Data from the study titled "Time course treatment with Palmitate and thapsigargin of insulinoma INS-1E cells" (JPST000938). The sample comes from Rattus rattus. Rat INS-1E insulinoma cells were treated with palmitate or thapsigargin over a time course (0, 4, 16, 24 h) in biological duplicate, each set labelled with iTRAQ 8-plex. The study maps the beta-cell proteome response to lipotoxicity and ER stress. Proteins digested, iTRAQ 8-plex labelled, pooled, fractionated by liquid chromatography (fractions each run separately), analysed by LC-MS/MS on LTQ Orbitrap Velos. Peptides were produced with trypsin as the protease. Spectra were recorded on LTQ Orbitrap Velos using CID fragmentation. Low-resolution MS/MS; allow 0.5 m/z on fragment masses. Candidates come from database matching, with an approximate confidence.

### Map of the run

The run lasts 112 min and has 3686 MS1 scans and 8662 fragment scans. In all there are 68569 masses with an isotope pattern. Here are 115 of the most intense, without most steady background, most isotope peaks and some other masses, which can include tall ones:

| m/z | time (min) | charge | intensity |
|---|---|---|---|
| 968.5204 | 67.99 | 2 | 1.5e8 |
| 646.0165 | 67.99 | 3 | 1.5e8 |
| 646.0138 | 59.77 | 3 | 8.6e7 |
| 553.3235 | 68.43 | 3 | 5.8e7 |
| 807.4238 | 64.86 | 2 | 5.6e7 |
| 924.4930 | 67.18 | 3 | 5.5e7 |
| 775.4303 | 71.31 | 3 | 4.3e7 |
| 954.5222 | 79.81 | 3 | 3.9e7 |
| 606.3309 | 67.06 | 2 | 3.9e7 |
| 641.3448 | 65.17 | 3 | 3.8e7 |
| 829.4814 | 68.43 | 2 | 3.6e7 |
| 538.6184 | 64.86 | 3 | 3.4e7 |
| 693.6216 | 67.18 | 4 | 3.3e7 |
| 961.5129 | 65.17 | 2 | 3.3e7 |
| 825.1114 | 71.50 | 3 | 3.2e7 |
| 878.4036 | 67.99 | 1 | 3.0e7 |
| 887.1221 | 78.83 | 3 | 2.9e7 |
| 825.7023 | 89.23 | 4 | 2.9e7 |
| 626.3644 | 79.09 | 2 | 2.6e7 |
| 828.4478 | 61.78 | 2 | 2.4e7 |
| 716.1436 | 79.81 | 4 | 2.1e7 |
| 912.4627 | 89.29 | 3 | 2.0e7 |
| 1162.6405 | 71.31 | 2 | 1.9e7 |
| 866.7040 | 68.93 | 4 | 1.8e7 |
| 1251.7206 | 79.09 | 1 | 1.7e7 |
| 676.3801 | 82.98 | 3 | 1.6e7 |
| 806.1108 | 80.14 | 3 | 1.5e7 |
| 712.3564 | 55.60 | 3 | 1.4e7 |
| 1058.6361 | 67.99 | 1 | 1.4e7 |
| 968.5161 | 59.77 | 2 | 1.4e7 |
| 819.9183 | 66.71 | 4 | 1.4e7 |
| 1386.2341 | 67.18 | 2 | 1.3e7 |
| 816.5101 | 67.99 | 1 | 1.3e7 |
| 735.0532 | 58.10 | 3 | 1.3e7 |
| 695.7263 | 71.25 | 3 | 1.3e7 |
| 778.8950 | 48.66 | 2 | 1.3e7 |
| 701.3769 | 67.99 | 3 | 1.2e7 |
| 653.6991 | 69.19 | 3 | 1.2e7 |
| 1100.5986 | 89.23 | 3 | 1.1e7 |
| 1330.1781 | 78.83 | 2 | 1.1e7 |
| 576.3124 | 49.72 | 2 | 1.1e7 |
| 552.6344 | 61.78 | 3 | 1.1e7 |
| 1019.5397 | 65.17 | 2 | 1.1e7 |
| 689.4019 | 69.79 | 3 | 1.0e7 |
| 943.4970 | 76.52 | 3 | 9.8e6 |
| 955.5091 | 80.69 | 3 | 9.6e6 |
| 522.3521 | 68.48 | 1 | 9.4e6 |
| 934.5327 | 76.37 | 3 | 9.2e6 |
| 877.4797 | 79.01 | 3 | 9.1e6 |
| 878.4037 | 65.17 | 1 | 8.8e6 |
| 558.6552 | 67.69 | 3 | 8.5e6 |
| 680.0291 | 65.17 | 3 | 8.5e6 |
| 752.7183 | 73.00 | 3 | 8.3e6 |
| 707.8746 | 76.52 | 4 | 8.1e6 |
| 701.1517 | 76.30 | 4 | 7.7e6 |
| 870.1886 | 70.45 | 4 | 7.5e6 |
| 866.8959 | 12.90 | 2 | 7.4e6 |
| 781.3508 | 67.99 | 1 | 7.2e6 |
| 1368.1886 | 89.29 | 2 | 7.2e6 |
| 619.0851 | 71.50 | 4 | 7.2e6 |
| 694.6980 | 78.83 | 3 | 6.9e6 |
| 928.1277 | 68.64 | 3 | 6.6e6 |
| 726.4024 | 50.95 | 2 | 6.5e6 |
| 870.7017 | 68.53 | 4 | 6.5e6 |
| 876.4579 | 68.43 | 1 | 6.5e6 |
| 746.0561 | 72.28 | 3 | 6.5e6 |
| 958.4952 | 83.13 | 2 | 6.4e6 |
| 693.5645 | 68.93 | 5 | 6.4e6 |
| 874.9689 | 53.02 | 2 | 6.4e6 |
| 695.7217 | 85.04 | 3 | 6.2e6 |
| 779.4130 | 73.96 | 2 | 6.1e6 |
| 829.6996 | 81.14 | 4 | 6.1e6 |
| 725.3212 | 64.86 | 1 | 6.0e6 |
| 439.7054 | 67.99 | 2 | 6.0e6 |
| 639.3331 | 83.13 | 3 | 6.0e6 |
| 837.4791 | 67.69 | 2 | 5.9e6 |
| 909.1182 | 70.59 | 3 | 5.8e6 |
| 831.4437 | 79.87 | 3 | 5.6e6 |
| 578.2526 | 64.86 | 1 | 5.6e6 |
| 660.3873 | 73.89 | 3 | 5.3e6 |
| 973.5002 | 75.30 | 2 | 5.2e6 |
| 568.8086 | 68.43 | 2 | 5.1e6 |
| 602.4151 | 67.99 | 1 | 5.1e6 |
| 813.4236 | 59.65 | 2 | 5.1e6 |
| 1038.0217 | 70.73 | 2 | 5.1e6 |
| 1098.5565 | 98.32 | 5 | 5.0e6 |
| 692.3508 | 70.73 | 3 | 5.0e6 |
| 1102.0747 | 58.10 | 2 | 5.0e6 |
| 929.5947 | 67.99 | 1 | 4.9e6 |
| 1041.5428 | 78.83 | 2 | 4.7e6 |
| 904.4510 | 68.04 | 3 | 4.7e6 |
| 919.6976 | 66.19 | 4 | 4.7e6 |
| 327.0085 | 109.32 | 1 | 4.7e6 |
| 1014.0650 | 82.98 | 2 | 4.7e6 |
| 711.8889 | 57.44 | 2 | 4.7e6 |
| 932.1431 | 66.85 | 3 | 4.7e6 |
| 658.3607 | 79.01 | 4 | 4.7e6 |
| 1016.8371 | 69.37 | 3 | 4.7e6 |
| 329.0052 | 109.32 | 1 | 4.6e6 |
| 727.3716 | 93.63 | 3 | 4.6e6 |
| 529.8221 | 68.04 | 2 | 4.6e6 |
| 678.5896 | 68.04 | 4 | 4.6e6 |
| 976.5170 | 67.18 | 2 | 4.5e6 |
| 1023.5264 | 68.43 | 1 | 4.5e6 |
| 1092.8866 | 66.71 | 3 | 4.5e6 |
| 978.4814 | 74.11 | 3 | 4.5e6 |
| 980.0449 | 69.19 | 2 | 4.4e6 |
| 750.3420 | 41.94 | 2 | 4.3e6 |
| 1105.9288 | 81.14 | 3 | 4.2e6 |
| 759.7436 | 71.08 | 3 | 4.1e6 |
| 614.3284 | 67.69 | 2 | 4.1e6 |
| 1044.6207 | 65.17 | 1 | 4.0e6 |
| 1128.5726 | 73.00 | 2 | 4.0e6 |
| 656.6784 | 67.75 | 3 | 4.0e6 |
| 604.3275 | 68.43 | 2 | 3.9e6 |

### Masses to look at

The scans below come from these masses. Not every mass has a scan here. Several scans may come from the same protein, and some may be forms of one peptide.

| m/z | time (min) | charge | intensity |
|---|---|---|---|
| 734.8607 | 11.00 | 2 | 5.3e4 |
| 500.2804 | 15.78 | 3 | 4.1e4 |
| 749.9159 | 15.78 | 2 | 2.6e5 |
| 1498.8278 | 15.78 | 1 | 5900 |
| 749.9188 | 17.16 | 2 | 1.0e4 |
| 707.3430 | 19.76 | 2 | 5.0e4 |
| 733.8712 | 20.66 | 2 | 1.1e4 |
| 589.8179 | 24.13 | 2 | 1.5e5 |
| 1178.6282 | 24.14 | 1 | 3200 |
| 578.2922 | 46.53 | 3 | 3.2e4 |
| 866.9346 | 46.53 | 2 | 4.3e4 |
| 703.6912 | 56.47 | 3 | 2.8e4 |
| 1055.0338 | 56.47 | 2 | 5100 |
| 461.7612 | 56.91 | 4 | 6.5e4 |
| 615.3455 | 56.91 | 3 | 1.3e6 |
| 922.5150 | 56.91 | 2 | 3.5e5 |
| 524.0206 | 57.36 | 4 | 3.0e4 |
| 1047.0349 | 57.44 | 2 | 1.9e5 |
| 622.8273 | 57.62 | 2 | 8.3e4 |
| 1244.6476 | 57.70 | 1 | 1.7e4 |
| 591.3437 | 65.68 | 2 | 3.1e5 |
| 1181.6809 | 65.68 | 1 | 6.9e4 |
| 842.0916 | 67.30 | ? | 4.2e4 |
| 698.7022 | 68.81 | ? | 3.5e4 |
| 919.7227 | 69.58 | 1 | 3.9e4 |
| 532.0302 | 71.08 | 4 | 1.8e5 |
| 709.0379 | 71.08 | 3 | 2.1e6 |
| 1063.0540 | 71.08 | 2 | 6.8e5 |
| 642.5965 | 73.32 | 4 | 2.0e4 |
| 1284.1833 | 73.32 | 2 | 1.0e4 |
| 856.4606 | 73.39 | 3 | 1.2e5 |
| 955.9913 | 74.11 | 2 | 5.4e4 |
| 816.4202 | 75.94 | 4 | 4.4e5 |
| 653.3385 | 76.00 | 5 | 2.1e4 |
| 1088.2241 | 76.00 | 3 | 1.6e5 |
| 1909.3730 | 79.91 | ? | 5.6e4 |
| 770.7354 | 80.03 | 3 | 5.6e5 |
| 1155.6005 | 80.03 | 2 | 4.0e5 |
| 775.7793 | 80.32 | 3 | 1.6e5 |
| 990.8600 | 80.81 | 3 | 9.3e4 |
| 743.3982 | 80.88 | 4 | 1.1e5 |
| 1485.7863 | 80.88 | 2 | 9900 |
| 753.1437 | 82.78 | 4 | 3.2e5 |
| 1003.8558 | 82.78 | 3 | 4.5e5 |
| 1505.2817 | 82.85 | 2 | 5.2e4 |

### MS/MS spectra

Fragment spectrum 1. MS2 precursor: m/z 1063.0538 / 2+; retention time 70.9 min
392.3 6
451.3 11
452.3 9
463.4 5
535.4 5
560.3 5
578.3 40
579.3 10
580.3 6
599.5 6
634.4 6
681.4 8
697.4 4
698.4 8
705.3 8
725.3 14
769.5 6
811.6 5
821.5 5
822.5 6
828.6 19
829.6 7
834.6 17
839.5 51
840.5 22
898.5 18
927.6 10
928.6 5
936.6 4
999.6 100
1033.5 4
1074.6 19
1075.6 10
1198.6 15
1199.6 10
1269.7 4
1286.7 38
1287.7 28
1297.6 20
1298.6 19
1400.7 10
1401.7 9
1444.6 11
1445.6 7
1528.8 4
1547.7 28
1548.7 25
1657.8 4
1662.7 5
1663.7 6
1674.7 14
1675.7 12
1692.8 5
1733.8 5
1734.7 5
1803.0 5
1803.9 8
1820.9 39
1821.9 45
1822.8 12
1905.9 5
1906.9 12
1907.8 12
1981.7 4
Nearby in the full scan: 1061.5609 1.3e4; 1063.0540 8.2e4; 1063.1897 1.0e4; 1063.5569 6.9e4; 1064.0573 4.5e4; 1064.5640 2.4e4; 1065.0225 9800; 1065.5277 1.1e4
Identified fragments:
y1	451.3
y2	580.3
y3	681.4
y4	828.6
y5	927.6
y6	1074.6
y8	1286.7
y9	1400.7
y10	1547.7
y11	1662.7
y12	1733.8
b1	392.3
b2	463.4
b3	578.3
b4	725.3
b5	839.5
b6	936.6
b8	1198.6
b9	1297.6
b10	1444.6
b12	1674.7
b3-18	560.3
b5-18	821.5
b7-18	1033.5
b11-17	1528.8
b12-17	1657.8
a4	697.4
b3 iso1	579.3
y4 iso1	829.6
b5 iso1	840.5
y5 iso1	928.6
y6 iso1	1075.6
b8 iso1	1199.6
y8 iso1	1287.7
b9 iso1	1298.6
y9 iso1	1401.7
b10 iso1	1445.6
y10 iso1	1548.7
y11 iso1	1663.7
b12 iso1	1675.7
y12 iso1	1734.7
Proposed sequence: (itraq8)-SADFNPDFVFTEK(itraq8) (secure, 99%)
Protein: Probable ATP-dependent RNA helicase DDX27 (Ddx27, B1H269, Rattus norvegicus)

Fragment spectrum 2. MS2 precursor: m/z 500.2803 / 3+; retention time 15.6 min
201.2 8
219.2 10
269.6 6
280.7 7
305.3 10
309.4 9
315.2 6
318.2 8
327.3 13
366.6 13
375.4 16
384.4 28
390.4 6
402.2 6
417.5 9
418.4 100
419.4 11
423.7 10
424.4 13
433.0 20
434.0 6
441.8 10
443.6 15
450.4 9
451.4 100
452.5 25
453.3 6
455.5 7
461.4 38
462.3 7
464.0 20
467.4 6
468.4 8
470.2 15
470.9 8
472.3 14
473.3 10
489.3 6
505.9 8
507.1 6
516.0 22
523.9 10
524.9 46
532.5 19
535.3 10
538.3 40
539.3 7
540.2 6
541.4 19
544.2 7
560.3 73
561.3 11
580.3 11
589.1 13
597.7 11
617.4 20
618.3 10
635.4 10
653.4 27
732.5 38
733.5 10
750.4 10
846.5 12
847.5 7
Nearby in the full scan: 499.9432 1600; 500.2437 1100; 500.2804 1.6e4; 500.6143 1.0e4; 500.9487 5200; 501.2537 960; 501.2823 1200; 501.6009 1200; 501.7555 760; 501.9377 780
Identified fragments:
y1	451.4
y2	538.3
y3	653.4
y3(2+)	327.3
y4(2+)	384.4
y5(2+)	441.8
y6(2+)	470.2
y7(2+)	505.9
y8(2+)	541.4
b1	418.4
b2	489.3
b3	560.3
b4	617.4
b4(2+)	309.4
b5	732.5
b6	846.5
b8(2+)	524.9
y3-18	635.4
y4-17	750.4
b8-18(2+)	516.0
a1	390.4
a2	461.4
a3 or y8-18(2+)	532.5
b1 iso1	419.4
y1 iso1	452.5
y2 iso1	539.3
b3 iso1	561.3
b4 iso1	618.3
b5 iso1	733.5
b6 iso1	847.5
Proposed sequence: (itraq8)-LAAGDNN(deam)SK(itraq8) (probable, 95%)
Protein: IQ motif containing GTPase activating protein 1 (Iqgap1, A0A8I6AJK7, Rattus norvegicus)

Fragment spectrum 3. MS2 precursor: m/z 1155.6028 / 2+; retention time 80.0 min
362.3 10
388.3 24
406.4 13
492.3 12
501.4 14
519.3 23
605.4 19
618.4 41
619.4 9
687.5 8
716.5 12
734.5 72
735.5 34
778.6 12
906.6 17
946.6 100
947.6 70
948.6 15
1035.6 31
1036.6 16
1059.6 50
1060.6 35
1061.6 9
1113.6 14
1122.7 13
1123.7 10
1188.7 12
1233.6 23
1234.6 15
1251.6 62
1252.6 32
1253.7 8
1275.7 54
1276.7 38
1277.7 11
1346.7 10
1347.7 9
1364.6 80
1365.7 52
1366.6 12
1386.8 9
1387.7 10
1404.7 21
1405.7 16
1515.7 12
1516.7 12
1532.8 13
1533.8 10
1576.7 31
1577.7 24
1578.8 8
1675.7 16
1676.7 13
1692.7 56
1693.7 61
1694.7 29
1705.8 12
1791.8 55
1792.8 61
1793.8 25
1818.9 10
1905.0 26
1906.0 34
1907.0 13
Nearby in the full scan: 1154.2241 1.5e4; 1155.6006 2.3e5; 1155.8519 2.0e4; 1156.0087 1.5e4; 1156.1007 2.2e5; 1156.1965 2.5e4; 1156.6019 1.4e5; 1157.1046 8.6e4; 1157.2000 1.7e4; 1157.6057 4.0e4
Identified fragments:
y4	492.3
y5	605.4
y6	734.5
y8	946.6
y9	1059.6
y10	1188.7
y11	1275.7
y12	1404.7
y13	1532.8
y14	1692.7
y15	1791.8
y16	1905.0
b1	406.4
b2	519.3
b3	618.4
b4	778.6
b5	906.6
b6	1035.6
b7	1122.7
b8	1251.6
b9	1364.6
b11	1576.7
b12	1705.8
b13	1818.9
y3-17	362.3
y6-18	716.5
y12-18	1386.8
y12-17	1387.7
y13-17	1515.7
b2-18	501.4
b8-18	1233.6
b9-18	1346.7
b3 iso1	619.4
y6 iso1	735.5
y8 iso1	947.6
b6 iso1	1036.6
y9 iso1	1060.6
b7 iso1	1123.7
b8 iso1	1252.6
y11 iso1	1276.7
b9 iso1	1365.7
y12 iso1	1405.7
y13-17 iso1	1516.7
y13 iso1	1533.8
b11 iso1	1577.7
y14 iso1	1693.7
y15 iso1	1792.8
y16 iso1	1906.0
Proposed sequence: (itraq8)-TIVC(cam)QESELPDELLFGR (secure, 99%)
Protein: LanC like glutathione S-transferase 2 (Lancl2, A0ABK0LJ32, Rattus norvegicus)

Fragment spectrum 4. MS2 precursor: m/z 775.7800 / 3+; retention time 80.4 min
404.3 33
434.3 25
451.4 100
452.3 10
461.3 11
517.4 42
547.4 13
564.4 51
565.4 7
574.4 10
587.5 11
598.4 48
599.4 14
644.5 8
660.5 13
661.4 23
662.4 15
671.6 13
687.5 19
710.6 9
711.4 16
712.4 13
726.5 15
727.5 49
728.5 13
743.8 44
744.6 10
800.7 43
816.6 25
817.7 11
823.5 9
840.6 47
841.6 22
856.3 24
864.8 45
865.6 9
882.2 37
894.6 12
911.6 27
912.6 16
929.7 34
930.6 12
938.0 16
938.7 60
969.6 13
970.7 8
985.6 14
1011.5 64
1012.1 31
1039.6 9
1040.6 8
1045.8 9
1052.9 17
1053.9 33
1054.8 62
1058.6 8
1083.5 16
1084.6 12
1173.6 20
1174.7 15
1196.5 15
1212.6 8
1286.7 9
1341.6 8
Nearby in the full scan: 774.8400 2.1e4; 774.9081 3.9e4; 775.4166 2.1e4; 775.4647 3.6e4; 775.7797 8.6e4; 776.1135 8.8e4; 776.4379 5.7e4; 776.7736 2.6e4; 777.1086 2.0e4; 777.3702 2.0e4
Identified fragments:
y1	451.4
y2	598.4
y3	726.5
y4	840.6
y5	911.6
y6	1039.6
b2	461.3
b3	574.4
b4	687.5
b5	816.6
b6	929.7
b7	1058.6
b8	1173.6
b8(2+)	587.5
b9	1286.7
b11(2+)	743.8
b12(2+)	800.7
b13(2+)	864.8
b14(2+)	938.0
y1-17	434.3
y4-17	823.5
y1 iso1	452.3
y2 iso1	599.4
b5 iso1	817.7
y4 iso1	841.6
y5 iso1	912.6
b6 iso1	930.6
y6 iso1	1040.6
b8 iso1	1174.7
Proposed sequence: (itraq8)-GVLLEIEDLQANQFK(itraq8) (secure, 99%)
Protein: IQ motif containing GTPase activating protein 1 (Iqgap1, A0A8I6AJK7, Rattus norvegicus)

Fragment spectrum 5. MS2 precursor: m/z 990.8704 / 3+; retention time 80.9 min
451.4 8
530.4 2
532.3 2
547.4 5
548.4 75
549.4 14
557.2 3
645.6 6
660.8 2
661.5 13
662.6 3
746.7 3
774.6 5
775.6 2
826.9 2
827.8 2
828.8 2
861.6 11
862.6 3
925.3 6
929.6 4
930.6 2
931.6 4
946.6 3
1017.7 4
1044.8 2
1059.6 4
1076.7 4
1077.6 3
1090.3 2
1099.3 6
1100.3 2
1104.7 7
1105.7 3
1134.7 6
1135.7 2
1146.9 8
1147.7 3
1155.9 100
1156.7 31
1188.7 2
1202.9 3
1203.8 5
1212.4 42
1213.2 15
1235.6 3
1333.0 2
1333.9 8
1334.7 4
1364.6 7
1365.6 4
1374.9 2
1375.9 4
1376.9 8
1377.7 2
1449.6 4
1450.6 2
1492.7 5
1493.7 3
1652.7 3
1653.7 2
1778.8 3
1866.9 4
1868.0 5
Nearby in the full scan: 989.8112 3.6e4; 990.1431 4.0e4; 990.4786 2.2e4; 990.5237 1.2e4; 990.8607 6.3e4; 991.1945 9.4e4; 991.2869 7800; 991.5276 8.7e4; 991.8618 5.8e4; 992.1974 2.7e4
Identified fragments:
y1	451.4
y2	548.4
y3	661.5
y4	774.6
y6	1017.7
y7	1104.7
b2	532.3
b3	645.6
b4	746.7
b5	861.6
b7	1134.7
b8	1235.6
b9	1364.6
b10	1492.7
b11	1652.7
b11(2+)	826.9
b13	1866.9
b16(2+)	1099.3
b17(2+)	1155.9
b18(2+)	1212.4
y2-18	530.4
a6	946.6
y2 iso1	549.4
y3 iso1	662.6
y4 iso1	775.6
b5 iso1	862.6
y7 iso1	1105.7
b7 iso1	1135.7
b9 iso1	1365.6
b10 iso1	1493.7
b11 iso1	1653.7
b13 iso1	1868.0
Proposed sequence: (itraq8)-NLITDIC(cam)TEQC(cam)TLSDQLLPK(itraq8) (probable, 90%)
Protein: Nck-associated protein 1 (Nckap1, P55161, Rattus norvegicus)

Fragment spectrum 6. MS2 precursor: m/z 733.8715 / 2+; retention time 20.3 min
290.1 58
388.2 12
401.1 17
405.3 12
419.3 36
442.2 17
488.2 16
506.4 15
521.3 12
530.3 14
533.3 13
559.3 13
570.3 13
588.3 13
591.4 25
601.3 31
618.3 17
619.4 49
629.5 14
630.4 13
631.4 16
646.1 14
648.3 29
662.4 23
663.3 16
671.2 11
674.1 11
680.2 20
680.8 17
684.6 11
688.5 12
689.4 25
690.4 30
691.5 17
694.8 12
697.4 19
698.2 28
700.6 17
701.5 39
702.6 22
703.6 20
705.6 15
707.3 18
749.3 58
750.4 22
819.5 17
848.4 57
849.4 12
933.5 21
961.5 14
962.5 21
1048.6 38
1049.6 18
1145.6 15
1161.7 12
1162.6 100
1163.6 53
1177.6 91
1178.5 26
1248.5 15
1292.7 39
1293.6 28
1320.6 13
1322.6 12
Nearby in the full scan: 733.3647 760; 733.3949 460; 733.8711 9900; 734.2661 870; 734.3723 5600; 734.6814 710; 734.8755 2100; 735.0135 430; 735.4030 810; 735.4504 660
Identified fragments:
y2	290.1
y3	405.3
y6	648.3
y7	749.3
y8	848.4
y9	961.5
y10	1048.6
b1	419.3
b2	506.4
b3	619.4
b5	819.5
b7	933.5
b9	1177.6
b10	1292.7
b2-18	488.2
b3-18	601.3
b4-17	701.5
a3	591.4
a4	690.4
b4-17 iso1	702.6
y7 iso1	750.4
y8 iso1	849.4
y10 iso1	1049.6
b9 iso1	1178.5
b10 iso1	1293.6
Proposed sequence: (itraq8)-NSLVTGGEDDR (secure, 99%)
Protein: Cohesin subunit SA (Stag1, A0A8I6ADB5, Rattus norvegicus)

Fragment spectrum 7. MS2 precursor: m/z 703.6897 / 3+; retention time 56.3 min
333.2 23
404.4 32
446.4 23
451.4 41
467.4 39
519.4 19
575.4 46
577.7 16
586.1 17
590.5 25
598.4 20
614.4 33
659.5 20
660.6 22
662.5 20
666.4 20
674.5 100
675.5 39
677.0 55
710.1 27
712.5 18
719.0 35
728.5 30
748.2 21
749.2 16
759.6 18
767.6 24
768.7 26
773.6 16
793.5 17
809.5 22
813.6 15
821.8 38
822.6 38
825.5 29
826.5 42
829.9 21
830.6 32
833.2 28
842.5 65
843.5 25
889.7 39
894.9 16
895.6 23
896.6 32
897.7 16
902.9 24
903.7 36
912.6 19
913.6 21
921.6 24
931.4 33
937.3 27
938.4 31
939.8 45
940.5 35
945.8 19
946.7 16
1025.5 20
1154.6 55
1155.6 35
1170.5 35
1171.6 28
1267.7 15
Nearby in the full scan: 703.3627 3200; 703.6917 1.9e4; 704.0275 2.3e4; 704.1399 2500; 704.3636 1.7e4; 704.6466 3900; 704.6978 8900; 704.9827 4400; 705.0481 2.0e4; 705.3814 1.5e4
Identified fragments:
y1	451.4
y2	614.4
y3	728.5
y4	842.5
b1	404.4
b2	519.4
b3	666.4
b4	767.6
b5	896.6
b6	1025.5
b7	1154.6
b8	1267.7
b11(2+)	829.9
y7-18(2+)	598.4
y4 iso1	843.5
b5 iso1	897.7
b7 iso1	1155.6
Proposed sequence: (itraq8)-VDFTEEEINNM(diox)K(itraq8) (probable, 90%)
Protein: IQ motif containing GTPase activating protein 1 (Iqgap1, A0A8I6AJK7, Rattus norvegicus)

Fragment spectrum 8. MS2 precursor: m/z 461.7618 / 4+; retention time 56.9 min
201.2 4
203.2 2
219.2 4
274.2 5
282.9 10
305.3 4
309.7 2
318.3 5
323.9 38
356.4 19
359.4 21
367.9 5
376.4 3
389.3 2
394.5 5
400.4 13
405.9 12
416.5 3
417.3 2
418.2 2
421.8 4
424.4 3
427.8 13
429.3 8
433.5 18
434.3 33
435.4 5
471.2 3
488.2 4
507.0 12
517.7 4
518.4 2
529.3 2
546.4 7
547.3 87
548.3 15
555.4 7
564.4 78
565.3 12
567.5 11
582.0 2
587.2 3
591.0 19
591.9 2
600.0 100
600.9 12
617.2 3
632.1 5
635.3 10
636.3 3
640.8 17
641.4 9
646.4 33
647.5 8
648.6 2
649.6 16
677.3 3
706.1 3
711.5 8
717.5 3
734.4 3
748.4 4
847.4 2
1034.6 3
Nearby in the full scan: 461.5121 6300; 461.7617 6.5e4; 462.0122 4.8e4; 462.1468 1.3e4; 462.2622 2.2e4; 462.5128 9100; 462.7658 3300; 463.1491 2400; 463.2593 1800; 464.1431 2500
Identified fragments:
y2	564.4
y2(2+)	282.9
y3	711.5
y3(2+)	356.4
y4(2+)	405.9
y6(2+)	507.0
y8(2+)	600.0
y9(2+)	649.6
y10(2+)	706.1
b1	434.3
b2	547.3
b3	646.4
b3(2+)	323.9
b4	717.5
b4(2+)	359.4
b7	1034.6
b7(2+)	517.7
b8(2+)	567.5
y2-18	546.4
y8-18(2+)	591.0
b1 iso1	435.4
b2 iso1	548.3
y2 iso1	565.3
b3 iso1	647.5
Proposed sequence: (itraq8)-EIVADSDVM(ox)LK(itraq8) (secure, 99%)
Protein: 5'-nucleotidase (Nt5c3a, A6K120, Rattus norvegicus)

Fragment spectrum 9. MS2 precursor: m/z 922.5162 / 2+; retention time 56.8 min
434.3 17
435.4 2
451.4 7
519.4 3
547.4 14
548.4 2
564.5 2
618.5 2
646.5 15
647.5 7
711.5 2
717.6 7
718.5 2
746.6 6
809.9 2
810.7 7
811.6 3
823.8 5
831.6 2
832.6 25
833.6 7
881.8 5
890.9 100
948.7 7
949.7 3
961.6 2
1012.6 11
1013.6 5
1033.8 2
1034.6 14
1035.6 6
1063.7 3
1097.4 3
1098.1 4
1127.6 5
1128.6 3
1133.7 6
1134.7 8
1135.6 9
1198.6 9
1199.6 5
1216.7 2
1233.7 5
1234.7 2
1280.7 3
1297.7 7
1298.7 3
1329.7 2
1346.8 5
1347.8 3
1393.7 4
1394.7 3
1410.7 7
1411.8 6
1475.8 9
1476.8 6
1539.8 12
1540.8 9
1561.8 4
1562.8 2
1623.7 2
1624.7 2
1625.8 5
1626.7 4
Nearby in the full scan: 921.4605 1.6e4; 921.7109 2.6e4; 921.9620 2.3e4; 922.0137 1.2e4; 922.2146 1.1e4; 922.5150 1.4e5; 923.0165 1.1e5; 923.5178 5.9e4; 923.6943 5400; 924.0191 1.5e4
Same neutral mass as scan 8, at another charge and at about the same time. The peaks in common include scan 8's b1, b2, b3, b4, b7, y2 and y3.
Identified fragments:
y1	451.4
y2	564.5
y3	711.5
y4	810.7
y6	1012.6
y7	1127.6
y8	1198.6
y9	1297.7
b1	434.3
b2	547.4
b3	646.5
b4	717.6
b5	832.6
b7	1034.6
b8	1133.7
a2	519.4
a3	618.5
b1 iso1	435.4
b2 iso1	548.4
b3 iso1	647.5
b4 iso1	718.5
y4 iso1	811.6
b5 iso1	833.6
y6 iso1	1013.6
b7 iso1	1035.6
y7 iso1	1128.6
y8 iso1	1199.6
y9 iso1	1298.7
Proposed sequence: (itraq8)-EIVADSDVM(ox)LK(itraq8) (secure, 99%)
Protein: 5'-nucleotidase (Nt5c3a, A6K120, Rattus norvegicus)

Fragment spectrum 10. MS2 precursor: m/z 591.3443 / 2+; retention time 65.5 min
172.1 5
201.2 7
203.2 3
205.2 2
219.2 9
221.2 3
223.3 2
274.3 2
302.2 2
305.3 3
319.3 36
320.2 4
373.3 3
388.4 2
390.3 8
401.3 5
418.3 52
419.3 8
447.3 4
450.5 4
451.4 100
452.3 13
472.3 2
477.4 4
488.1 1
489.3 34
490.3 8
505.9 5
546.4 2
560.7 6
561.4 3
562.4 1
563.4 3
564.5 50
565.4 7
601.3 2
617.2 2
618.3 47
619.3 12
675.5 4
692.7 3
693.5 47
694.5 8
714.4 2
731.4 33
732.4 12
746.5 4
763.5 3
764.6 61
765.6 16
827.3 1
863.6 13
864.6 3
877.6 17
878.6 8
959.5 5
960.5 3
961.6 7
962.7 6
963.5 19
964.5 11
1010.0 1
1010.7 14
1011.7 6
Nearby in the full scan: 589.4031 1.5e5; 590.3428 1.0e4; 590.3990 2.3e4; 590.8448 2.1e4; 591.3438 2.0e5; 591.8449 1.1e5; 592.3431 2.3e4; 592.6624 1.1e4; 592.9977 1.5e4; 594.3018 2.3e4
Identified fragments:
y3	451.4
y4	564.5
y5	693.5
y6	764.6
b1	418.3
b2	489.3
b3	618.3
b4	731.4
y4-18	546.4
y5-18	675.5
y6-18	746.5
a1	390.3
b1 iso1	419.3
y3 iso1	452.3
b2 iso1	490.3
y4 iso1	565.4
b3 iso1	619.3
y5 iso1	694.5
b4 iso1	732.4
y6 iso1	765.6
Proposed sequence: (itraq8)-LAELFER (probable, 95%)
Protein: Secretogranin-1 (Chgb, A0A8L2QFU5, Rattus norvegicus)

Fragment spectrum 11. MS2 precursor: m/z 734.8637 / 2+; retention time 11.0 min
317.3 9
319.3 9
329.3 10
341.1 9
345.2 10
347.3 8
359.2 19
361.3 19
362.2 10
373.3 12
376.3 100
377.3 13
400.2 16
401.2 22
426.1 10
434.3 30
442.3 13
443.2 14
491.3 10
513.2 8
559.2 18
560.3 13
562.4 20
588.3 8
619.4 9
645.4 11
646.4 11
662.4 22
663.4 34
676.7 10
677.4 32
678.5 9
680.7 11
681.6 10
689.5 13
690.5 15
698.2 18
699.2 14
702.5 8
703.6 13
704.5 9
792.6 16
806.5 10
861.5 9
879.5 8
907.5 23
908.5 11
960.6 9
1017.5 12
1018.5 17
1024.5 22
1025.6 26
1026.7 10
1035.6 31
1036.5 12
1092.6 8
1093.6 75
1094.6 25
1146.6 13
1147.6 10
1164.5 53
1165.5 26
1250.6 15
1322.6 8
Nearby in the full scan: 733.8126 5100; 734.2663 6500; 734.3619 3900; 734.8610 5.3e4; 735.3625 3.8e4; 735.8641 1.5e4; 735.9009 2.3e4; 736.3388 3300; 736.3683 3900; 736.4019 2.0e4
Identified fragments:
y3	319.3
y4	376.3
y5	491.3
y7	677.4
y8	806.5
y9	907.5
y10	1035.6
b1	434.3
b2	562.4
b3	663.4
b4	792.6
b5	879.5
b7	1093.6
y4-17	359.2
y10-18	1017.5
y10-17	1018.5
b3-18	645.4
b5-18	861.5
b6-18	960.6
y4 iso1	377.3
y7 iso1	678.5
y9 iso1	908.5
y10 iso1	1036.5
b7 iso1	1094.6
Proposed sequence: (itraq8)-EQTESVDGGSR (secure, 99%)
Protein: Zinc finger CCCH type containing 13 (Zc3h13, E9PSN4, Rattus norvegicus)

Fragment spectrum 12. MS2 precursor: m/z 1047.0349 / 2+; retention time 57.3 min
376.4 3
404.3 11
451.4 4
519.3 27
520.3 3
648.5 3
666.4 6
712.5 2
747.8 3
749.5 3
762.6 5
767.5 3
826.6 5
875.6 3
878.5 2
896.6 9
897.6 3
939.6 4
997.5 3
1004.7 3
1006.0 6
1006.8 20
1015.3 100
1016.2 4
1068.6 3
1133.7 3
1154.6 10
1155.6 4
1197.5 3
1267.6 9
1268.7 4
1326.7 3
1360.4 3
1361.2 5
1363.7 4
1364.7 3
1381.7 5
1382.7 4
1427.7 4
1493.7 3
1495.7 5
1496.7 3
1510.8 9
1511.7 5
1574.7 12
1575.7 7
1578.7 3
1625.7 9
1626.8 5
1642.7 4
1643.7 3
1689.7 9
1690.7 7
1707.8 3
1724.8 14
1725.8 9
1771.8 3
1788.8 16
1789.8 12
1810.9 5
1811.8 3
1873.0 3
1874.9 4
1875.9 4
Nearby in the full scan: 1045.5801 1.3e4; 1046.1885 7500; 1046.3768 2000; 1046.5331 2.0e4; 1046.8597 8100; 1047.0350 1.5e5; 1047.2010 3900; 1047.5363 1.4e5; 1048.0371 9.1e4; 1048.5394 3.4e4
Against scan 7, this peptide measures about 15.99 Da lighter. The peaks in common include that scan's b1, b2, b3, b4, b5, b7, b8 and y1. Moved by the same mass: scan 7's y3 to 712.5, y4 to 826.6.
Identified fragments:
y1	451.4
y3	712.5
y4	826.6
y5	939.6
y6	1068.6
y7	1197.5
y8	1326.7
y9	1427.7
y10	1574.7
y11	1689.7
b1	404.3
b2	519.3
b3	666.4
b4	767.5
b5	896.6
b7	1154.6
b8	1267.6
b9	1381.7
b10	1495.7
b11	1642.7
b3-18	648.5
b4-18	749.5
b5-18	878.5
b9-18	1363.7
b11-17	1625.7
a1	376.4
a6	997.5
b2 iso1	520.3
b5 iso1	897.6
b7 iso1	1155.6
b8 iso1	1268.7
b9 iso1	1382.7
b10 iso1	1496.7
y10 iso1	1575.7
b11-17 iso1	1626.8
b11 iso1	1643.7
y11 iso1	1690.7
Proposed sequence: (itraq8)-VDFTEEEINNM(ox)K(itraq8) (secure, 99%)
Protein: IQ motif containing GTPase activating protein 1 (Iqgap1, A0A8I6AJK7, Rattus norvegicus)

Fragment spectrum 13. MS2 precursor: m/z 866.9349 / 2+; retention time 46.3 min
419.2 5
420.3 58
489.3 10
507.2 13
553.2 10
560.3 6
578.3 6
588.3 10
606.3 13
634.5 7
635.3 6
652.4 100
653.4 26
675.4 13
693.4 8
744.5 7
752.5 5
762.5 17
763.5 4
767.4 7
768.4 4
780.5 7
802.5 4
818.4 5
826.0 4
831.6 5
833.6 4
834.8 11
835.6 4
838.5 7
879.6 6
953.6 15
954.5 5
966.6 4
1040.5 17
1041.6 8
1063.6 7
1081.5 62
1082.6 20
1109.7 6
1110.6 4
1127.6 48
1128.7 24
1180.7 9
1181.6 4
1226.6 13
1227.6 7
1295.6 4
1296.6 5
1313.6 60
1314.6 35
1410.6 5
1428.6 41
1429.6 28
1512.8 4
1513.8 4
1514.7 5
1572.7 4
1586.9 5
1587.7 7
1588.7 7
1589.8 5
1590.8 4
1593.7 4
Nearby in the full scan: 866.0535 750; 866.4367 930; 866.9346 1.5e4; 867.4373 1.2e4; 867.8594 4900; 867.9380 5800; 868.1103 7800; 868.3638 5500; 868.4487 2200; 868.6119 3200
Identified fragments:
y4	553.2
y5	652.4
y6	767.4
y8	953.6
y9	1040.5
y10	1127.6
y11	1226.6
y12	1313.6
b1	420.3
b2	507.2
b3	606.3
b4	693.4
b5	780.5
b6	879.6
b7	966.6
b8	1081.5
b9	1180.7
y12-18	1295.6
y12-17	1296.6
b2-18	489.3
b3-18	588.3
b4-18	675.4
b5-18	762.5
b8-18	1063.6
a3	578.3
a5	752.5
y5 iso1	653.4
b5-18 iso1	763.5
y6 iso1	768.4
y8 iso1	954.5
y9 iso1	1041.6
b8 iso1	1082.6
y10 iso1	1128.7
b9 iso1	1181.6
y11 iso1	1227.6
y12 iso1	1314.6
Proposed sequence: (itraq8)-DSVSSVSDVSQYR (secure, 99%)
Protein: Epidermal growth factor receptor kinase substrate 8 (Eps8, F1M3L7, Rattus norvegicus)

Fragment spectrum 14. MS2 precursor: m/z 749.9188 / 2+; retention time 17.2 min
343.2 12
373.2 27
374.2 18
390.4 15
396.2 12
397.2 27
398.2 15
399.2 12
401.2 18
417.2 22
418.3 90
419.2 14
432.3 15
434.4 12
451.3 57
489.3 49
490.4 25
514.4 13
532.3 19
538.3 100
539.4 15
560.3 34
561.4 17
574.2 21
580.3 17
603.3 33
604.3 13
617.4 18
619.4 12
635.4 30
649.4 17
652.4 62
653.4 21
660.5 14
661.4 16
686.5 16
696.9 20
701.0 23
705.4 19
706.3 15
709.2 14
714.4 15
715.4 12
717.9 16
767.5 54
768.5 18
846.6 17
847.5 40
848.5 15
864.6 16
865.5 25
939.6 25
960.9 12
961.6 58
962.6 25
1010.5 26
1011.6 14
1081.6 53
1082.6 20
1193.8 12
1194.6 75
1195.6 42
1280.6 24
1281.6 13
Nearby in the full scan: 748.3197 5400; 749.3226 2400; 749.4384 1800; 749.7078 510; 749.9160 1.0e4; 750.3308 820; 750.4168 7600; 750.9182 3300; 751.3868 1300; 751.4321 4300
Same neutral mass as scan 2, at another charge, but 2 min later. A modification may sit on another residue here, which would move the fragments between the two sites. Recurring here: that scan's b1, b2, b3, b4, y1 and y2.
Identified fragments:
y1	451.3
y2	538.3
y3	652.4
y4	767.5
y6	939.6
y7	1010.5
y8	1081.6
b1	418.3
b2	489.3
b3	560.3
b4	617.4
b6	847.5
b7	961.6
y3-17	635.4
b5-18	714.4
a1	390.4
b1 iso1	419.2
y2 iso1	539.4
b3 iso1	561.4
y3 iso1	653.4
y4 iso1	768.5
b6 iso1	848.5
b7 iso1	962.6
y7 iso1	1011.6
y8 iso1	1082.6
Proposed sequence: (itraq8)-LAAGDN(deam)NSK(itraq8) (favoured, 70%); else (itraq8)-LAAGDNN(deam)SK(itraq8) (outside chance, 25%)
Localization is not certain.
Protein: IQ motif containing GTPase activating protein 1 (Iqgap1, A0A8I6AJK7, Rattus norvegicus)

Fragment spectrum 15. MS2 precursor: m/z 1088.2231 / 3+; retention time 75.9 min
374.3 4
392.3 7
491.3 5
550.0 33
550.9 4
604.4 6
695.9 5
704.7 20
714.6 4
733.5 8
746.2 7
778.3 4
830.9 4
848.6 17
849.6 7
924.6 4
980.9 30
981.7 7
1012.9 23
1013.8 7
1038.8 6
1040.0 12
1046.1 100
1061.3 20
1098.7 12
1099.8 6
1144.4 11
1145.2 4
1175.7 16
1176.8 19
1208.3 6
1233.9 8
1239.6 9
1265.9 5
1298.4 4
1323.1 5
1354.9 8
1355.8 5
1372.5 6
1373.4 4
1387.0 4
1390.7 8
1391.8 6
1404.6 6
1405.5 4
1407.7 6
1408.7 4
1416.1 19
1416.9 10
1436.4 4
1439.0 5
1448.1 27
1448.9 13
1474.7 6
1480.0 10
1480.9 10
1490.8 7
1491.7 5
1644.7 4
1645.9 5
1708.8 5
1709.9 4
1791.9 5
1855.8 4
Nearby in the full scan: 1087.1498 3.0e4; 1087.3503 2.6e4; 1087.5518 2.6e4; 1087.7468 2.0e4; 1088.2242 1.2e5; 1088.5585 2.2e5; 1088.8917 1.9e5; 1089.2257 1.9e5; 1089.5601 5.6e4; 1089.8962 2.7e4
Identified fragments:
y6	714.6
y10	1098.7
y10(2+)	550.0
y13(2+)	704.7
y14(2+)	778.3
y19(2+)	1012.9
y22(2+)	1208.3
y25(2+)	1387.0
y26(2+)	1436.4
b1	392.3
b2	491.3
b3	604.4
b4	733.5
b5	848.6
b8	1239.6
b13	1708.8
b14	1855.8
y20-18(2+)	1061.3
b5 iso1	849.6
y10 iso1	1099.8
b13 iso1	1709.9
Proposed sequence: (itraq8)-SVLEDM(ox)EDSVLAVM(ox)PPDIAAEAQALRR (probable, 90%)
Protein: E3 ubiquitin-protein ligase HUWE1 (Huwe1, P51593, Rattus norvegicus)

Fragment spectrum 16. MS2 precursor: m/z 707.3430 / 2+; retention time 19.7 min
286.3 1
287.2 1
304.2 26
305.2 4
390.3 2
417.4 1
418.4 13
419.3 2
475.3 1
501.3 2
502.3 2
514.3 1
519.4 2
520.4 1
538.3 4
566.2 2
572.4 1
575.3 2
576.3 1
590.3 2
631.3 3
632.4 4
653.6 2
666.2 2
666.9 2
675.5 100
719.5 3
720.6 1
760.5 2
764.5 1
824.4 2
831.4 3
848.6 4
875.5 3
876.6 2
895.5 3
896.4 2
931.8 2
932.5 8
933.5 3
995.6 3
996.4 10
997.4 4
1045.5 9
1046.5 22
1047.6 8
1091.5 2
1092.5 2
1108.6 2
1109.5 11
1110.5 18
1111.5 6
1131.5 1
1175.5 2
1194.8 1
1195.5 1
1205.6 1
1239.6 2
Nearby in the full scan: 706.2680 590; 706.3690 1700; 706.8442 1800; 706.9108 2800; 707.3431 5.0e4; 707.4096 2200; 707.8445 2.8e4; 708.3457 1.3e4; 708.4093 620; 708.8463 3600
Identified fragments:
y2	304.2
y4	566.2
y7	895.5
y8	996.4
b1	418.4
b3	590.3
b4	719.5
b5	848.6
b6	995.6
b7	1110.5
b7-18	1092.5
b4 iso1	720.6
y7 iso1	896.4
y8 iso1	997.4
b7 iso1	1111.5
Proposed sequence: (itraq8)-LTAEEM(ox)DER (secure, 99%)
Protein: IQ motif containing GTPase activating protein 1 (Iqgap1, A0A8I6AJK7, Rattus norvegicus)

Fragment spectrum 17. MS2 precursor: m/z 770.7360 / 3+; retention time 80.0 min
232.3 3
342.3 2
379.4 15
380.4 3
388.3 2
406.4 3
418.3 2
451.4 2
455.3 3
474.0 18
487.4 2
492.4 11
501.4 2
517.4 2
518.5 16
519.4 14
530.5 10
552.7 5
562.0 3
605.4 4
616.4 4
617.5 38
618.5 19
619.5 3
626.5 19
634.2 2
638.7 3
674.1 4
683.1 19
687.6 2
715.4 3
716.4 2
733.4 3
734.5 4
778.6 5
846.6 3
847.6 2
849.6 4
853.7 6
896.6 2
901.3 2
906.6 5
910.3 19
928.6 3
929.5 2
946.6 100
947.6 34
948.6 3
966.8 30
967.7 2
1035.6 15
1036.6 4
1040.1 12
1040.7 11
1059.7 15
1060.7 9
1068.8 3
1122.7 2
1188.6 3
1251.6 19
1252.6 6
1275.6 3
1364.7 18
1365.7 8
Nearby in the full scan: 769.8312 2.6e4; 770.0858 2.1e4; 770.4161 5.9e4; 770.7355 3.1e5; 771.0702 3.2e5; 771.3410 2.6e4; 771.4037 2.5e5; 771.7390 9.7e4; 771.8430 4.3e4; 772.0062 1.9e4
The same neutral mass as scan 3, at another charge and at about the same time. Recurring here: scan 3's b9, y4, y5, y6, y8, y9, y10 and y11.
Identified fragments:
y2	232.3
y3	379.4
y4	492.4
y5	605.4
y6	734.5
y7	849.6
y8	946.6
y8(2+)	474.0
y9	1059.7
y9(2+)	530.5
y10	1188.6
y11	1275.6
b1	406.4
b4	778.6
b5	906.6
b6	1035.6
b6(2+)	518.5
b7	1122.7
b8	1251.6
b8(2+)	626.5
b9	1364.7
b9(2+)	683.1
b13(2+)	910.3
b14(2+)	966.8
b15(2+)	1040.1
b16(2+)	1068.8
y8-18	928.6
b8-18(2+)	617.5
b9-18(2+)	674.1
y3 iso1	380.4
y8 iso1	947.6
b6 iso1	1036.6
y9 iso1	1060.7
b8 iso1	1252.6
b9 iso1	1365.7
Proposed sequence: (itraq8)-TIVC(cam)QESELPDELLFGR (secure, 99%)
Protein: LanC like glutathione S-transferase 2 (Lancl2, A0ABK0LJ32, Rattus norvegicus)

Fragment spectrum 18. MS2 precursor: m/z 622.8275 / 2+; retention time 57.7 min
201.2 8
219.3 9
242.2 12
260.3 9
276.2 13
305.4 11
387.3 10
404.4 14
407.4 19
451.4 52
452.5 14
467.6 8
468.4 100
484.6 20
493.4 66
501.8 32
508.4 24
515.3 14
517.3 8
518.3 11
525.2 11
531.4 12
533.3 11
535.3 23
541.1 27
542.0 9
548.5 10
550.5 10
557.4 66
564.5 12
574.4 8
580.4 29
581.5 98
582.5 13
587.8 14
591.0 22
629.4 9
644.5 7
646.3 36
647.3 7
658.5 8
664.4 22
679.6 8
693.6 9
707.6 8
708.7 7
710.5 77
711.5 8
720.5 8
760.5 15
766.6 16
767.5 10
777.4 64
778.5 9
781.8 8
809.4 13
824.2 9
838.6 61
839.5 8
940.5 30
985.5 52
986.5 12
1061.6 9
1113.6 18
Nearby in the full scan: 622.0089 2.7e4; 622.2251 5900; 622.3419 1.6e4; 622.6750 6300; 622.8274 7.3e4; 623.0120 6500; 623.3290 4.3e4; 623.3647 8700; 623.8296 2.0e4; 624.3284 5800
Identified fragments:
y2	260.3
y3	407.4
y4	535.3
y5	664.4
y6	777.4
b1	468.4
b2	581.5
b3	710.5
b4	838.6
b5	985.5
b6	1113.6
y2-18	242.2
y4-17	518.3
y6-17	760.5
b2 iso1	582.5
b3 iso1	711.5
y6 iso1	778.5
b4 iso1	839.5
b5 iso1	986.5
Proposed sequence: (itraq8)-YLEQM(ox)QI (secure, 99%)
Protein: Amyloid beta precursor like protein 2 (Aplp2, P15943, Rattus norvegicus)

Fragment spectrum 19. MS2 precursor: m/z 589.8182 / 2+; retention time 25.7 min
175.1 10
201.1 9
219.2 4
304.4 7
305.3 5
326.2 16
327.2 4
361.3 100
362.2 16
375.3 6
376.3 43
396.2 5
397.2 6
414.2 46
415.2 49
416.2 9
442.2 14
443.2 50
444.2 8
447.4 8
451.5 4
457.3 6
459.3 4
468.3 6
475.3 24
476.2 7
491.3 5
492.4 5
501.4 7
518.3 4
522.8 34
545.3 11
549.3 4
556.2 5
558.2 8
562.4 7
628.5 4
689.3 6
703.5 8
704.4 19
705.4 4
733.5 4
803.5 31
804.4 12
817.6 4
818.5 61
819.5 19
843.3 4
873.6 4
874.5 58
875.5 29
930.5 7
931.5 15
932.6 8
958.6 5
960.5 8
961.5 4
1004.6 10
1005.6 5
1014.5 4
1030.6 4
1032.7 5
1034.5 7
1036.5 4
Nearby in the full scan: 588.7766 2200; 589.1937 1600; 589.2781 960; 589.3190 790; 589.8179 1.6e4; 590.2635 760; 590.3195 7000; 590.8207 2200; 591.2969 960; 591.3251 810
Identified fragments:
y1	175.1
y2	304.4
y3	361.3
y6	704.4
y7	803.5
b1	376.3
b2	475.3
b4	703.5
b5	818.5
b7	1004.6
y4-17	459.3
b2-18	457.3
a2	447.4
a3	562.4
y3 iso1	362.2
y6 iso1	705.4
y7 iso1	804.4
b5 iso1	819.5
b7 iso1	1005.6
Proposed sequence: (itraq8)-AVDIDGER (secure, 99%)
Protein: small monomeric GTPase (Rab33b, A6JV69, Rattus norvegicus)

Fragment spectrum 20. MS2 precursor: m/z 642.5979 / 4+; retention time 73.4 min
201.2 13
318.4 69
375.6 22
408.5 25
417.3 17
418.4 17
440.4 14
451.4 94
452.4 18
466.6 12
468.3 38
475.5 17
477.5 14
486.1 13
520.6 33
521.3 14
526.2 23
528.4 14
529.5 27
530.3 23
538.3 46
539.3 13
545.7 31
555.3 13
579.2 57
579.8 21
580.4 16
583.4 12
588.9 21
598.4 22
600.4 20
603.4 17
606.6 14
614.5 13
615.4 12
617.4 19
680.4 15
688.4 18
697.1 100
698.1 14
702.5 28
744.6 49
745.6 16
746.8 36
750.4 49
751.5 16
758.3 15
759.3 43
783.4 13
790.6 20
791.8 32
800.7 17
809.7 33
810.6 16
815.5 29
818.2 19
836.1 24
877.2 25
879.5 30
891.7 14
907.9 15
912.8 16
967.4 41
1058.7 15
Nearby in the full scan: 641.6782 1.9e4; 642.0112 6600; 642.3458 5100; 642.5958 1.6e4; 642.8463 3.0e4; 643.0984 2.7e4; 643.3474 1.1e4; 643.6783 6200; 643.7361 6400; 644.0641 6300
Identified fragments:
y1	451.4
y2	538.3
y3(2+)	318.4
y4	750.4
y5	879.5
y10(2+)	697.1
y11(2+)	746.8
y14(2+)	877.2
y15(2+)	912.8
b1	468.3
b3	744.6
b4	815.5
b10(2+)	702.5
b11(2+)	759.3
b12(2+)	809.7
b15(2+)	967.4
y3-18	617.4
b12-18(2+)	800.7
b13-18(2+)	836.1
a2	603.4
a1 or y5(2+)	440.4
y1 iso1	452.4
y2 iso1	539.3
b3 iso1	745.6
y4 iso1	751.5
Proposed sequence: (itraq8)-YYIASSSVLDITAEDPSK(itraq8) (secure, 99%)
Protein: Histone acetyltransferase type B catalytic subunit (Hat1, Q5M939, Rattus norvegicus)

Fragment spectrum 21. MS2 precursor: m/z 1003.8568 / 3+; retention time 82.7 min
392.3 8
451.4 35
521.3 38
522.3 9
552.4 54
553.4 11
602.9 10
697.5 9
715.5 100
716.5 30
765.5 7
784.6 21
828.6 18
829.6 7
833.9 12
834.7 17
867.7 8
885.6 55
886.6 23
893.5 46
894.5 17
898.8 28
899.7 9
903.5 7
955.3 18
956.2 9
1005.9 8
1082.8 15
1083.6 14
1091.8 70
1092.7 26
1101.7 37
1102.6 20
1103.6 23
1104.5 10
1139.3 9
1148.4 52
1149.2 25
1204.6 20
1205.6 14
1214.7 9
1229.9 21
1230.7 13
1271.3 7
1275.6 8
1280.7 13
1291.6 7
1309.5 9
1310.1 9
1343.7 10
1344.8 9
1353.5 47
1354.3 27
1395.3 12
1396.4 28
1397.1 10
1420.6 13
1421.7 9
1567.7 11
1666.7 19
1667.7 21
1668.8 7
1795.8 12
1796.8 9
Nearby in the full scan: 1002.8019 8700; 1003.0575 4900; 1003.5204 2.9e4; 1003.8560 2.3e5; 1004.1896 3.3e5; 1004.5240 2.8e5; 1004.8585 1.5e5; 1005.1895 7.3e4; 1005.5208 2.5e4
Identified fragments:
y1	451.4
y2	552.4
y3	715.5
y4	828.6
y5	885.6
y7	1101.7
y8	1214.7
y9	1343.7
y13(2+)	903.5
y20(2+)	1310.1
b1	392.3
b2	521.3
b4	765.5
b5	893.5
b7	1103.6
b8	1204.6
b9	1291.6
b10	1420.6
b11	1567.7
b11(2+)	784.6
b12	1666.7
b12(2+)	833.9
b13	1795.8
b13(2+)	898.8
b14(2+)	955.3
b15(2+)	1005.9
b17(2+)	1091.8
b18(2+)	1148.4
b19(2+)	1229.9
y3-18	697.5
b17-18(2+)	1082.8
b18-18(2+)	1139.3
b20-18(2+)	1271.3
b2 iso1	522.3
y2 iso1	553.4
y3 iso1	716.5
y4 iso1	829.6
y5 iso1	886.6
b5 iso1	894.5
y7 iso1	1102.6
b7 iso1	1104.5
b8 iso1	1205.6
y9 iso1	1344.8
b10 iso1	1421.7
b12 iso1	1667.7
b13 iso1	1796.8
Proposed sequence: (itraq8)-SEPM(ox)QPLTSEFVELTDGLYTK(itraq8) (secure, 99%)
Protein: Polynucleotide 5'-hydroxyl-kinase NOL9 (Nol9, A0A8I5YBW7, Rattus norvegicus)

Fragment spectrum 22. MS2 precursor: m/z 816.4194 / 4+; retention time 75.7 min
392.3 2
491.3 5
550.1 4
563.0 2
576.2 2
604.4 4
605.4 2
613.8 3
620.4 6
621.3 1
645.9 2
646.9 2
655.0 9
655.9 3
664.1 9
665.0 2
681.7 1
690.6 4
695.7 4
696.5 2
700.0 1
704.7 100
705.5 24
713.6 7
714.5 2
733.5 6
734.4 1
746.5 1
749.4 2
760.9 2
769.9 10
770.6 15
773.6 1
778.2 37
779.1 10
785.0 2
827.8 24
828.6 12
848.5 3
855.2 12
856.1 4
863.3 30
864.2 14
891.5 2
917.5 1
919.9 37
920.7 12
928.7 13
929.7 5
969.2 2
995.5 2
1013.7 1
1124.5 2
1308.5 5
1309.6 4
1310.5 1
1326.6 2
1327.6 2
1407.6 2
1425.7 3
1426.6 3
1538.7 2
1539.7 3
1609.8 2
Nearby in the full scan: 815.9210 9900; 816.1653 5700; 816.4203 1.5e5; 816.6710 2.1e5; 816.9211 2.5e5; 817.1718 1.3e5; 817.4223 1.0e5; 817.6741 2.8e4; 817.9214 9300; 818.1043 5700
Same neutral mass as scan 15, in a different charge state and at about the same time. The peaks in common include scan 15's b1, b2, b3, b4, b5, y13(2+) and y14(2+).
Identified fragments:
y13(2+)	704.7
y14(2+)	778.2
y15(2+)	827.8
y16(2+)	863.3
y17(2+)	919.9
y18(2+)	969.2
b1	392.3
b2	491.3
b3	604.4
b4	733.5
b5	848.5
b9(2+)	664.1
b10	1425.7
b11	1538.7
b13(2+)	855.2
b14(2+)	928.7
b9-18	1308.5
b11(2+) or y14-17(2+)	769.9
b3 iso1	605.4
b4 iso1	734.4
b9-18 iso1	1309.6
b10 iso1	1426.6
b11 iso1	1539.7
Proposed sequence: (itraq8)-SVLEDM(ox)EDSVLAVM(ox)PPDIAAEAQALRR (secure, 99%)
Protein: E3 ubiquitin-protein ligase HUWE1 (Huwe1, P51593, Rattus norvegicus)

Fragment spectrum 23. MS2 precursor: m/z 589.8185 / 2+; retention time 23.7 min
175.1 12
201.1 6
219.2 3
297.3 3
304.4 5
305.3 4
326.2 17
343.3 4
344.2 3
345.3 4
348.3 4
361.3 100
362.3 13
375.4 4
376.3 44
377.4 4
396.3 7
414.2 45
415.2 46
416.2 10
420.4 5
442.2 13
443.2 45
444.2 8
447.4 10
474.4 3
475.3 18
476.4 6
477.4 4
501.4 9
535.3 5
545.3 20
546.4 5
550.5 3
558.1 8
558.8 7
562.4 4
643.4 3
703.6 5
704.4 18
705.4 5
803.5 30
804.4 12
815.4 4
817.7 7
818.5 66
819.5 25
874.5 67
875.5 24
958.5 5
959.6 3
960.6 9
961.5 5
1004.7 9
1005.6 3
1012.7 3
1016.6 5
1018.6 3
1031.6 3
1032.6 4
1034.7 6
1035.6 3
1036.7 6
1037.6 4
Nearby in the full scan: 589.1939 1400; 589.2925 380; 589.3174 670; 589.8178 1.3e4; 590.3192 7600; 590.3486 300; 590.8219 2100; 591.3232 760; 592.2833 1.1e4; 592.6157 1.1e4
The same precursor as scan 19, but 2 min earlier. Shared peaks include that scan's b2, b4, b5, b7, y1, y3, y6 and y7.
Identified fragments:
y1	175.1
y3	361.3
y6	704.4
y7	803.5
b1	376.3
b2	475.3
b4	703.6
b5	818.5
b7	1004.7
y3-18	343.3
a1	348.3
a2	447.4
a3	562.4
y3 iso1	362.3
b1 iso1	377.4
y6 iso1	705.4
y7 iso1	804.4
b5 iso1	819.5
b7 iso1	1005.6
Proposed sequence: (itraq8)-AVDIDGER (secure, 99%)
Protein: small monomeric GTPase (Rab33b, A6JV69, Rattus norvegicus)

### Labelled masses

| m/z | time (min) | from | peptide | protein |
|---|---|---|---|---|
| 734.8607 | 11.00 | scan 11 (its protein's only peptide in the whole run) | (itraq8)-EQTESVDGGSR | Zc3h13 (rests on one peptide) |
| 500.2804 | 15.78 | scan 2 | (itraq8)-LAAGDNN(deam)SK(itraq8) | Iqgap1 |
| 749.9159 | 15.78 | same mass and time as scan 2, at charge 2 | (itraq8)-LAAGDNN(deam)SK(itraq8) | Iqgap1 |
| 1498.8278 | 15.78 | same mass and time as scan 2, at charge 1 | (itraq8)-LAAGDNN(deam)SK(itraq8) | Iqgap1 |
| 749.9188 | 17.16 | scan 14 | (itraq8)-LAAGDN(deam)NSK(itraq8) (site uncertain) | Iqgap1 |
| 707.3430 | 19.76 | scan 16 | (itraq8)-LTAEEM(ox)DER | Iqgap1 |
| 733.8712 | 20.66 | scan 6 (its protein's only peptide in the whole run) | (itraq8)-NSLVTGGEDDR | Stag1 (rests on one peptide) |
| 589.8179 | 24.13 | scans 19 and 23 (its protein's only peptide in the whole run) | (itraq8)-AVDIDGER | Rab33b (rests on one peptide) |
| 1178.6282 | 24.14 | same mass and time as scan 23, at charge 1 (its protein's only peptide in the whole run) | (itraq8)-AVDIDGER | Rab33b (rests on one peptide) |
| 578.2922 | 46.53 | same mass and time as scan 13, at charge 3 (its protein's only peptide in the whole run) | (itraq8)-DSVSSVSDVSQYR | Eps8 (rests on one peptide) |
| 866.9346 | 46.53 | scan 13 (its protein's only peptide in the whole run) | (itraq8)-DSVSSVSDVSQYR | Eps8 (rests on one peptide) |
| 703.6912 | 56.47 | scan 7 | (itraq8)-VDFTEEEINNM(diox)K(itraq8) | Iqgap1 |
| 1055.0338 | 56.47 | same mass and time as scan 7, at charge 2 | (itraq8)-VDFTEEEINNM(diox)K(itraq8) | Iqgap1 |
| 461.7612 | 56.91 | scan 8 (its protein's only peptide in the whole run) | (itraq8)-EIVADSDVM(ox)LK(itraq8) | Nt5c3a (rests on one peptide) |
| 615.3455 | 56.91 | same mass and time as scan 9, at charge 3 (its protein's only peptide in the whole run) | (itraq8)-EIVADSDVM(ox)LK(itraq8) | Nt5c3a (rests on one peptide) |
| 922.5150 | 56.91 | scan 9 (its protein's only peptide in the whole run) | (itraq8)-EIVADSDVM(ox)LK(itraq8) | Nt5c3a (rests on one peptide) |
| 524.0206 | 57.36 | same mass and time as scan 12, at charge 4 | (itraq8)-VDFTEEEINNM(ox)K(itraq8) | Iqgap1 |
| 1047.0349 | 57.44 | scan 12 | (itraq8)-VDFTEEEINNM(ox)K(itraq8) | Iqgap1 |
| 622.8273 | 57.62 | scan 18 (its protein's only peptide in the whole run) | (itraq8)-YLEQM(ox)QI | Aplp2 (rests on one peptide) |
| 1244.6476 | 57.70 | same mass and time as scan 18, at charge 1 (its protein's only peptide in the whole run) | (itraq8)-YLEQM(ox)QI | Aplp2 (rests on one peptide) |
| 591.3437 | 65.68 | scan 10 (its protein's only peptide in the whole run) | (itraq8)-LAELFER | Chgb (rests on one peptide) |
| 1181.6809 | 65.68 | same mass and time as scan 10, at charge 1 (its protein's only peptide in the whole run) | (itraq8)-LAELFER | Chgb (rests on one peptide) |
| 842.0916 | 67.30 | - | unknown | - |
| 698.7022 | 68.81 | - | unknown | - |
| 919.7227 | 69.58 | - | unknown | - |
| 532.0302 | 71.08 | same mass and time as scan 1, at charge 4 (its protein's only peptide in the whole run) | (itraq8)-SADFNPDFVFTEK(itraq8) | Ddx27 (rests on one peptide) |
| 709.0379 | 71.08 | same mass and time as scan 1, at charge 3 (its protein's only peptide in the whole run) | (itraq8)-SADFNPDFVFTEK(itraq8) | Ddx27 (rests on one peptide) |
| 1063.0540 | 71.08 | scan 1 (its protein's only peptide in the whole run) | (itraq8)-SADFNPDFVFTEK(itraq8) | Ddx27 (rests on one peptide) |
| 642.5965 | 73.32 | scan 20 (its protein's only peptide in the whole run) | (itraq8)-YYIASSSVLDITAEDPSK(itraq8) | Hat1 (rests on one peptide) |
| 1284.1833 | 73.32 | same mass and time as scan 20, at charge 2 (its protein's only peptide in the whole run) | (itraq8)-YYIASSSVLDITAEDPSK(itraq8) | Hat1 (rests on one peptide) |
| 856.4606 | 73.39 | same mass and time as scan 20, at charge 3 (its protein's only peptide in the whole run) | (itraq8)-YYIASSSVLDITAEDPSK(itraq8) | Hat1 (rests on one peptide) |
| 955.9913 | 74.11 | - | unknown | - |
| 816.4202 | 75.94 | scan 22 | (itraq8)-SVLEDM(ox)EDSVLAVM(ox)PPDIAAEAQALRR | Huwe1 |
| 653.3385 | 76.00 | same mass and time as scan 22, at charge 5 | (itraq8)-SVLEDM(ox)EDSVLAVM(ox)PPDIAAEAQALRR | Huwe1 |
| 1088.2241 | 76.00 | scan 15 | (itraq8)-SVLEDM(ox)EDSVLAVM(ox)PPDIAAEAQALRR | Huwe1 |
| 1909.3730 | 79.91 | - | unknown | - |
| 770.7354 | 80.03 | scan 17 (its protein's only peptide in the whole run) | (itraq8)-TIVC(cam)QESELPDELLFGR | Lancl2 (rests on one peptide) |
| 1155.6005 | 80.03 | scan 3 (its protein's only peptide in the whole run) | (itraq8)-TIVC(cam)QESELPDELLFGR | Lancl2 (rests on one peptide) |
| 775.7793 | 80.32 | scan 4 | (itraq8)-GVLLEIEDLQANQFK(itraq8) | Iqgap1 |
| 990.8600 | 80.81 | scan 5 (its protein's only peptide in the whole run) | (itraq8)-NLITDIC(cam)TEQC(cam)TLSDQLLPK(itraq8) | Nckap1 (rests on one peptide) |
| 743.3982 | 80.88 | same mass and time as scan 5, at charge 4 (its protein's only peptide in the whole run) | (itraq8)-NLITDIC(cam)TEQC(cam)TLSDQLLPK(itraq8) | Nckap1 (rests on one peptide) |
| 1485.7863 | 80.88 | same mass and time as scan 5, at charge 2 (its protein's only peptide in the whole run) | (itraq8)-NLITDIC(cam)TEQC(cam)TLSDQLLPK(itraq8) | Nckap1 (rests on one peptide) |
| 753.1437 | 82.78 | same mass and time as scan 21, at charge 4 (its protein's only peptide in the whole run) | (itraq8)-SEPM(ox)QPLTSEFVELTDGLYTK(itraq8) | Nol9 (rests on one peptide) |
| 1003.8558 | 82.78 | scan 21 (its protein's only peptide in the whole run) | (itraq8)-SEPM(ox)QPLTSEFVELTDGLYTK(itraq8) | Nol9 (rests on one peptide) |
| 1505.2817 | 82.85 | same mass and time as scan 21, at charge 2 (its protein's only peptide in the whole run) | (itraq8)-SEPM(ox)QPLTSEFVELTDGLYTK(itraq8) | Nol9 (rests on one peptide) |

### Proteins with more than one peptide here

- Scans 2, 4, 7, 12, 14 and 16: 4 peptides of IQ motif containing GTPase activating protein 1 (Iqgap1, A0A8I6AJK7, Rattus norvegicus). These scans cover residues 145-153, 294-305, 795-803 and 1691-1705 of its 1776 residues.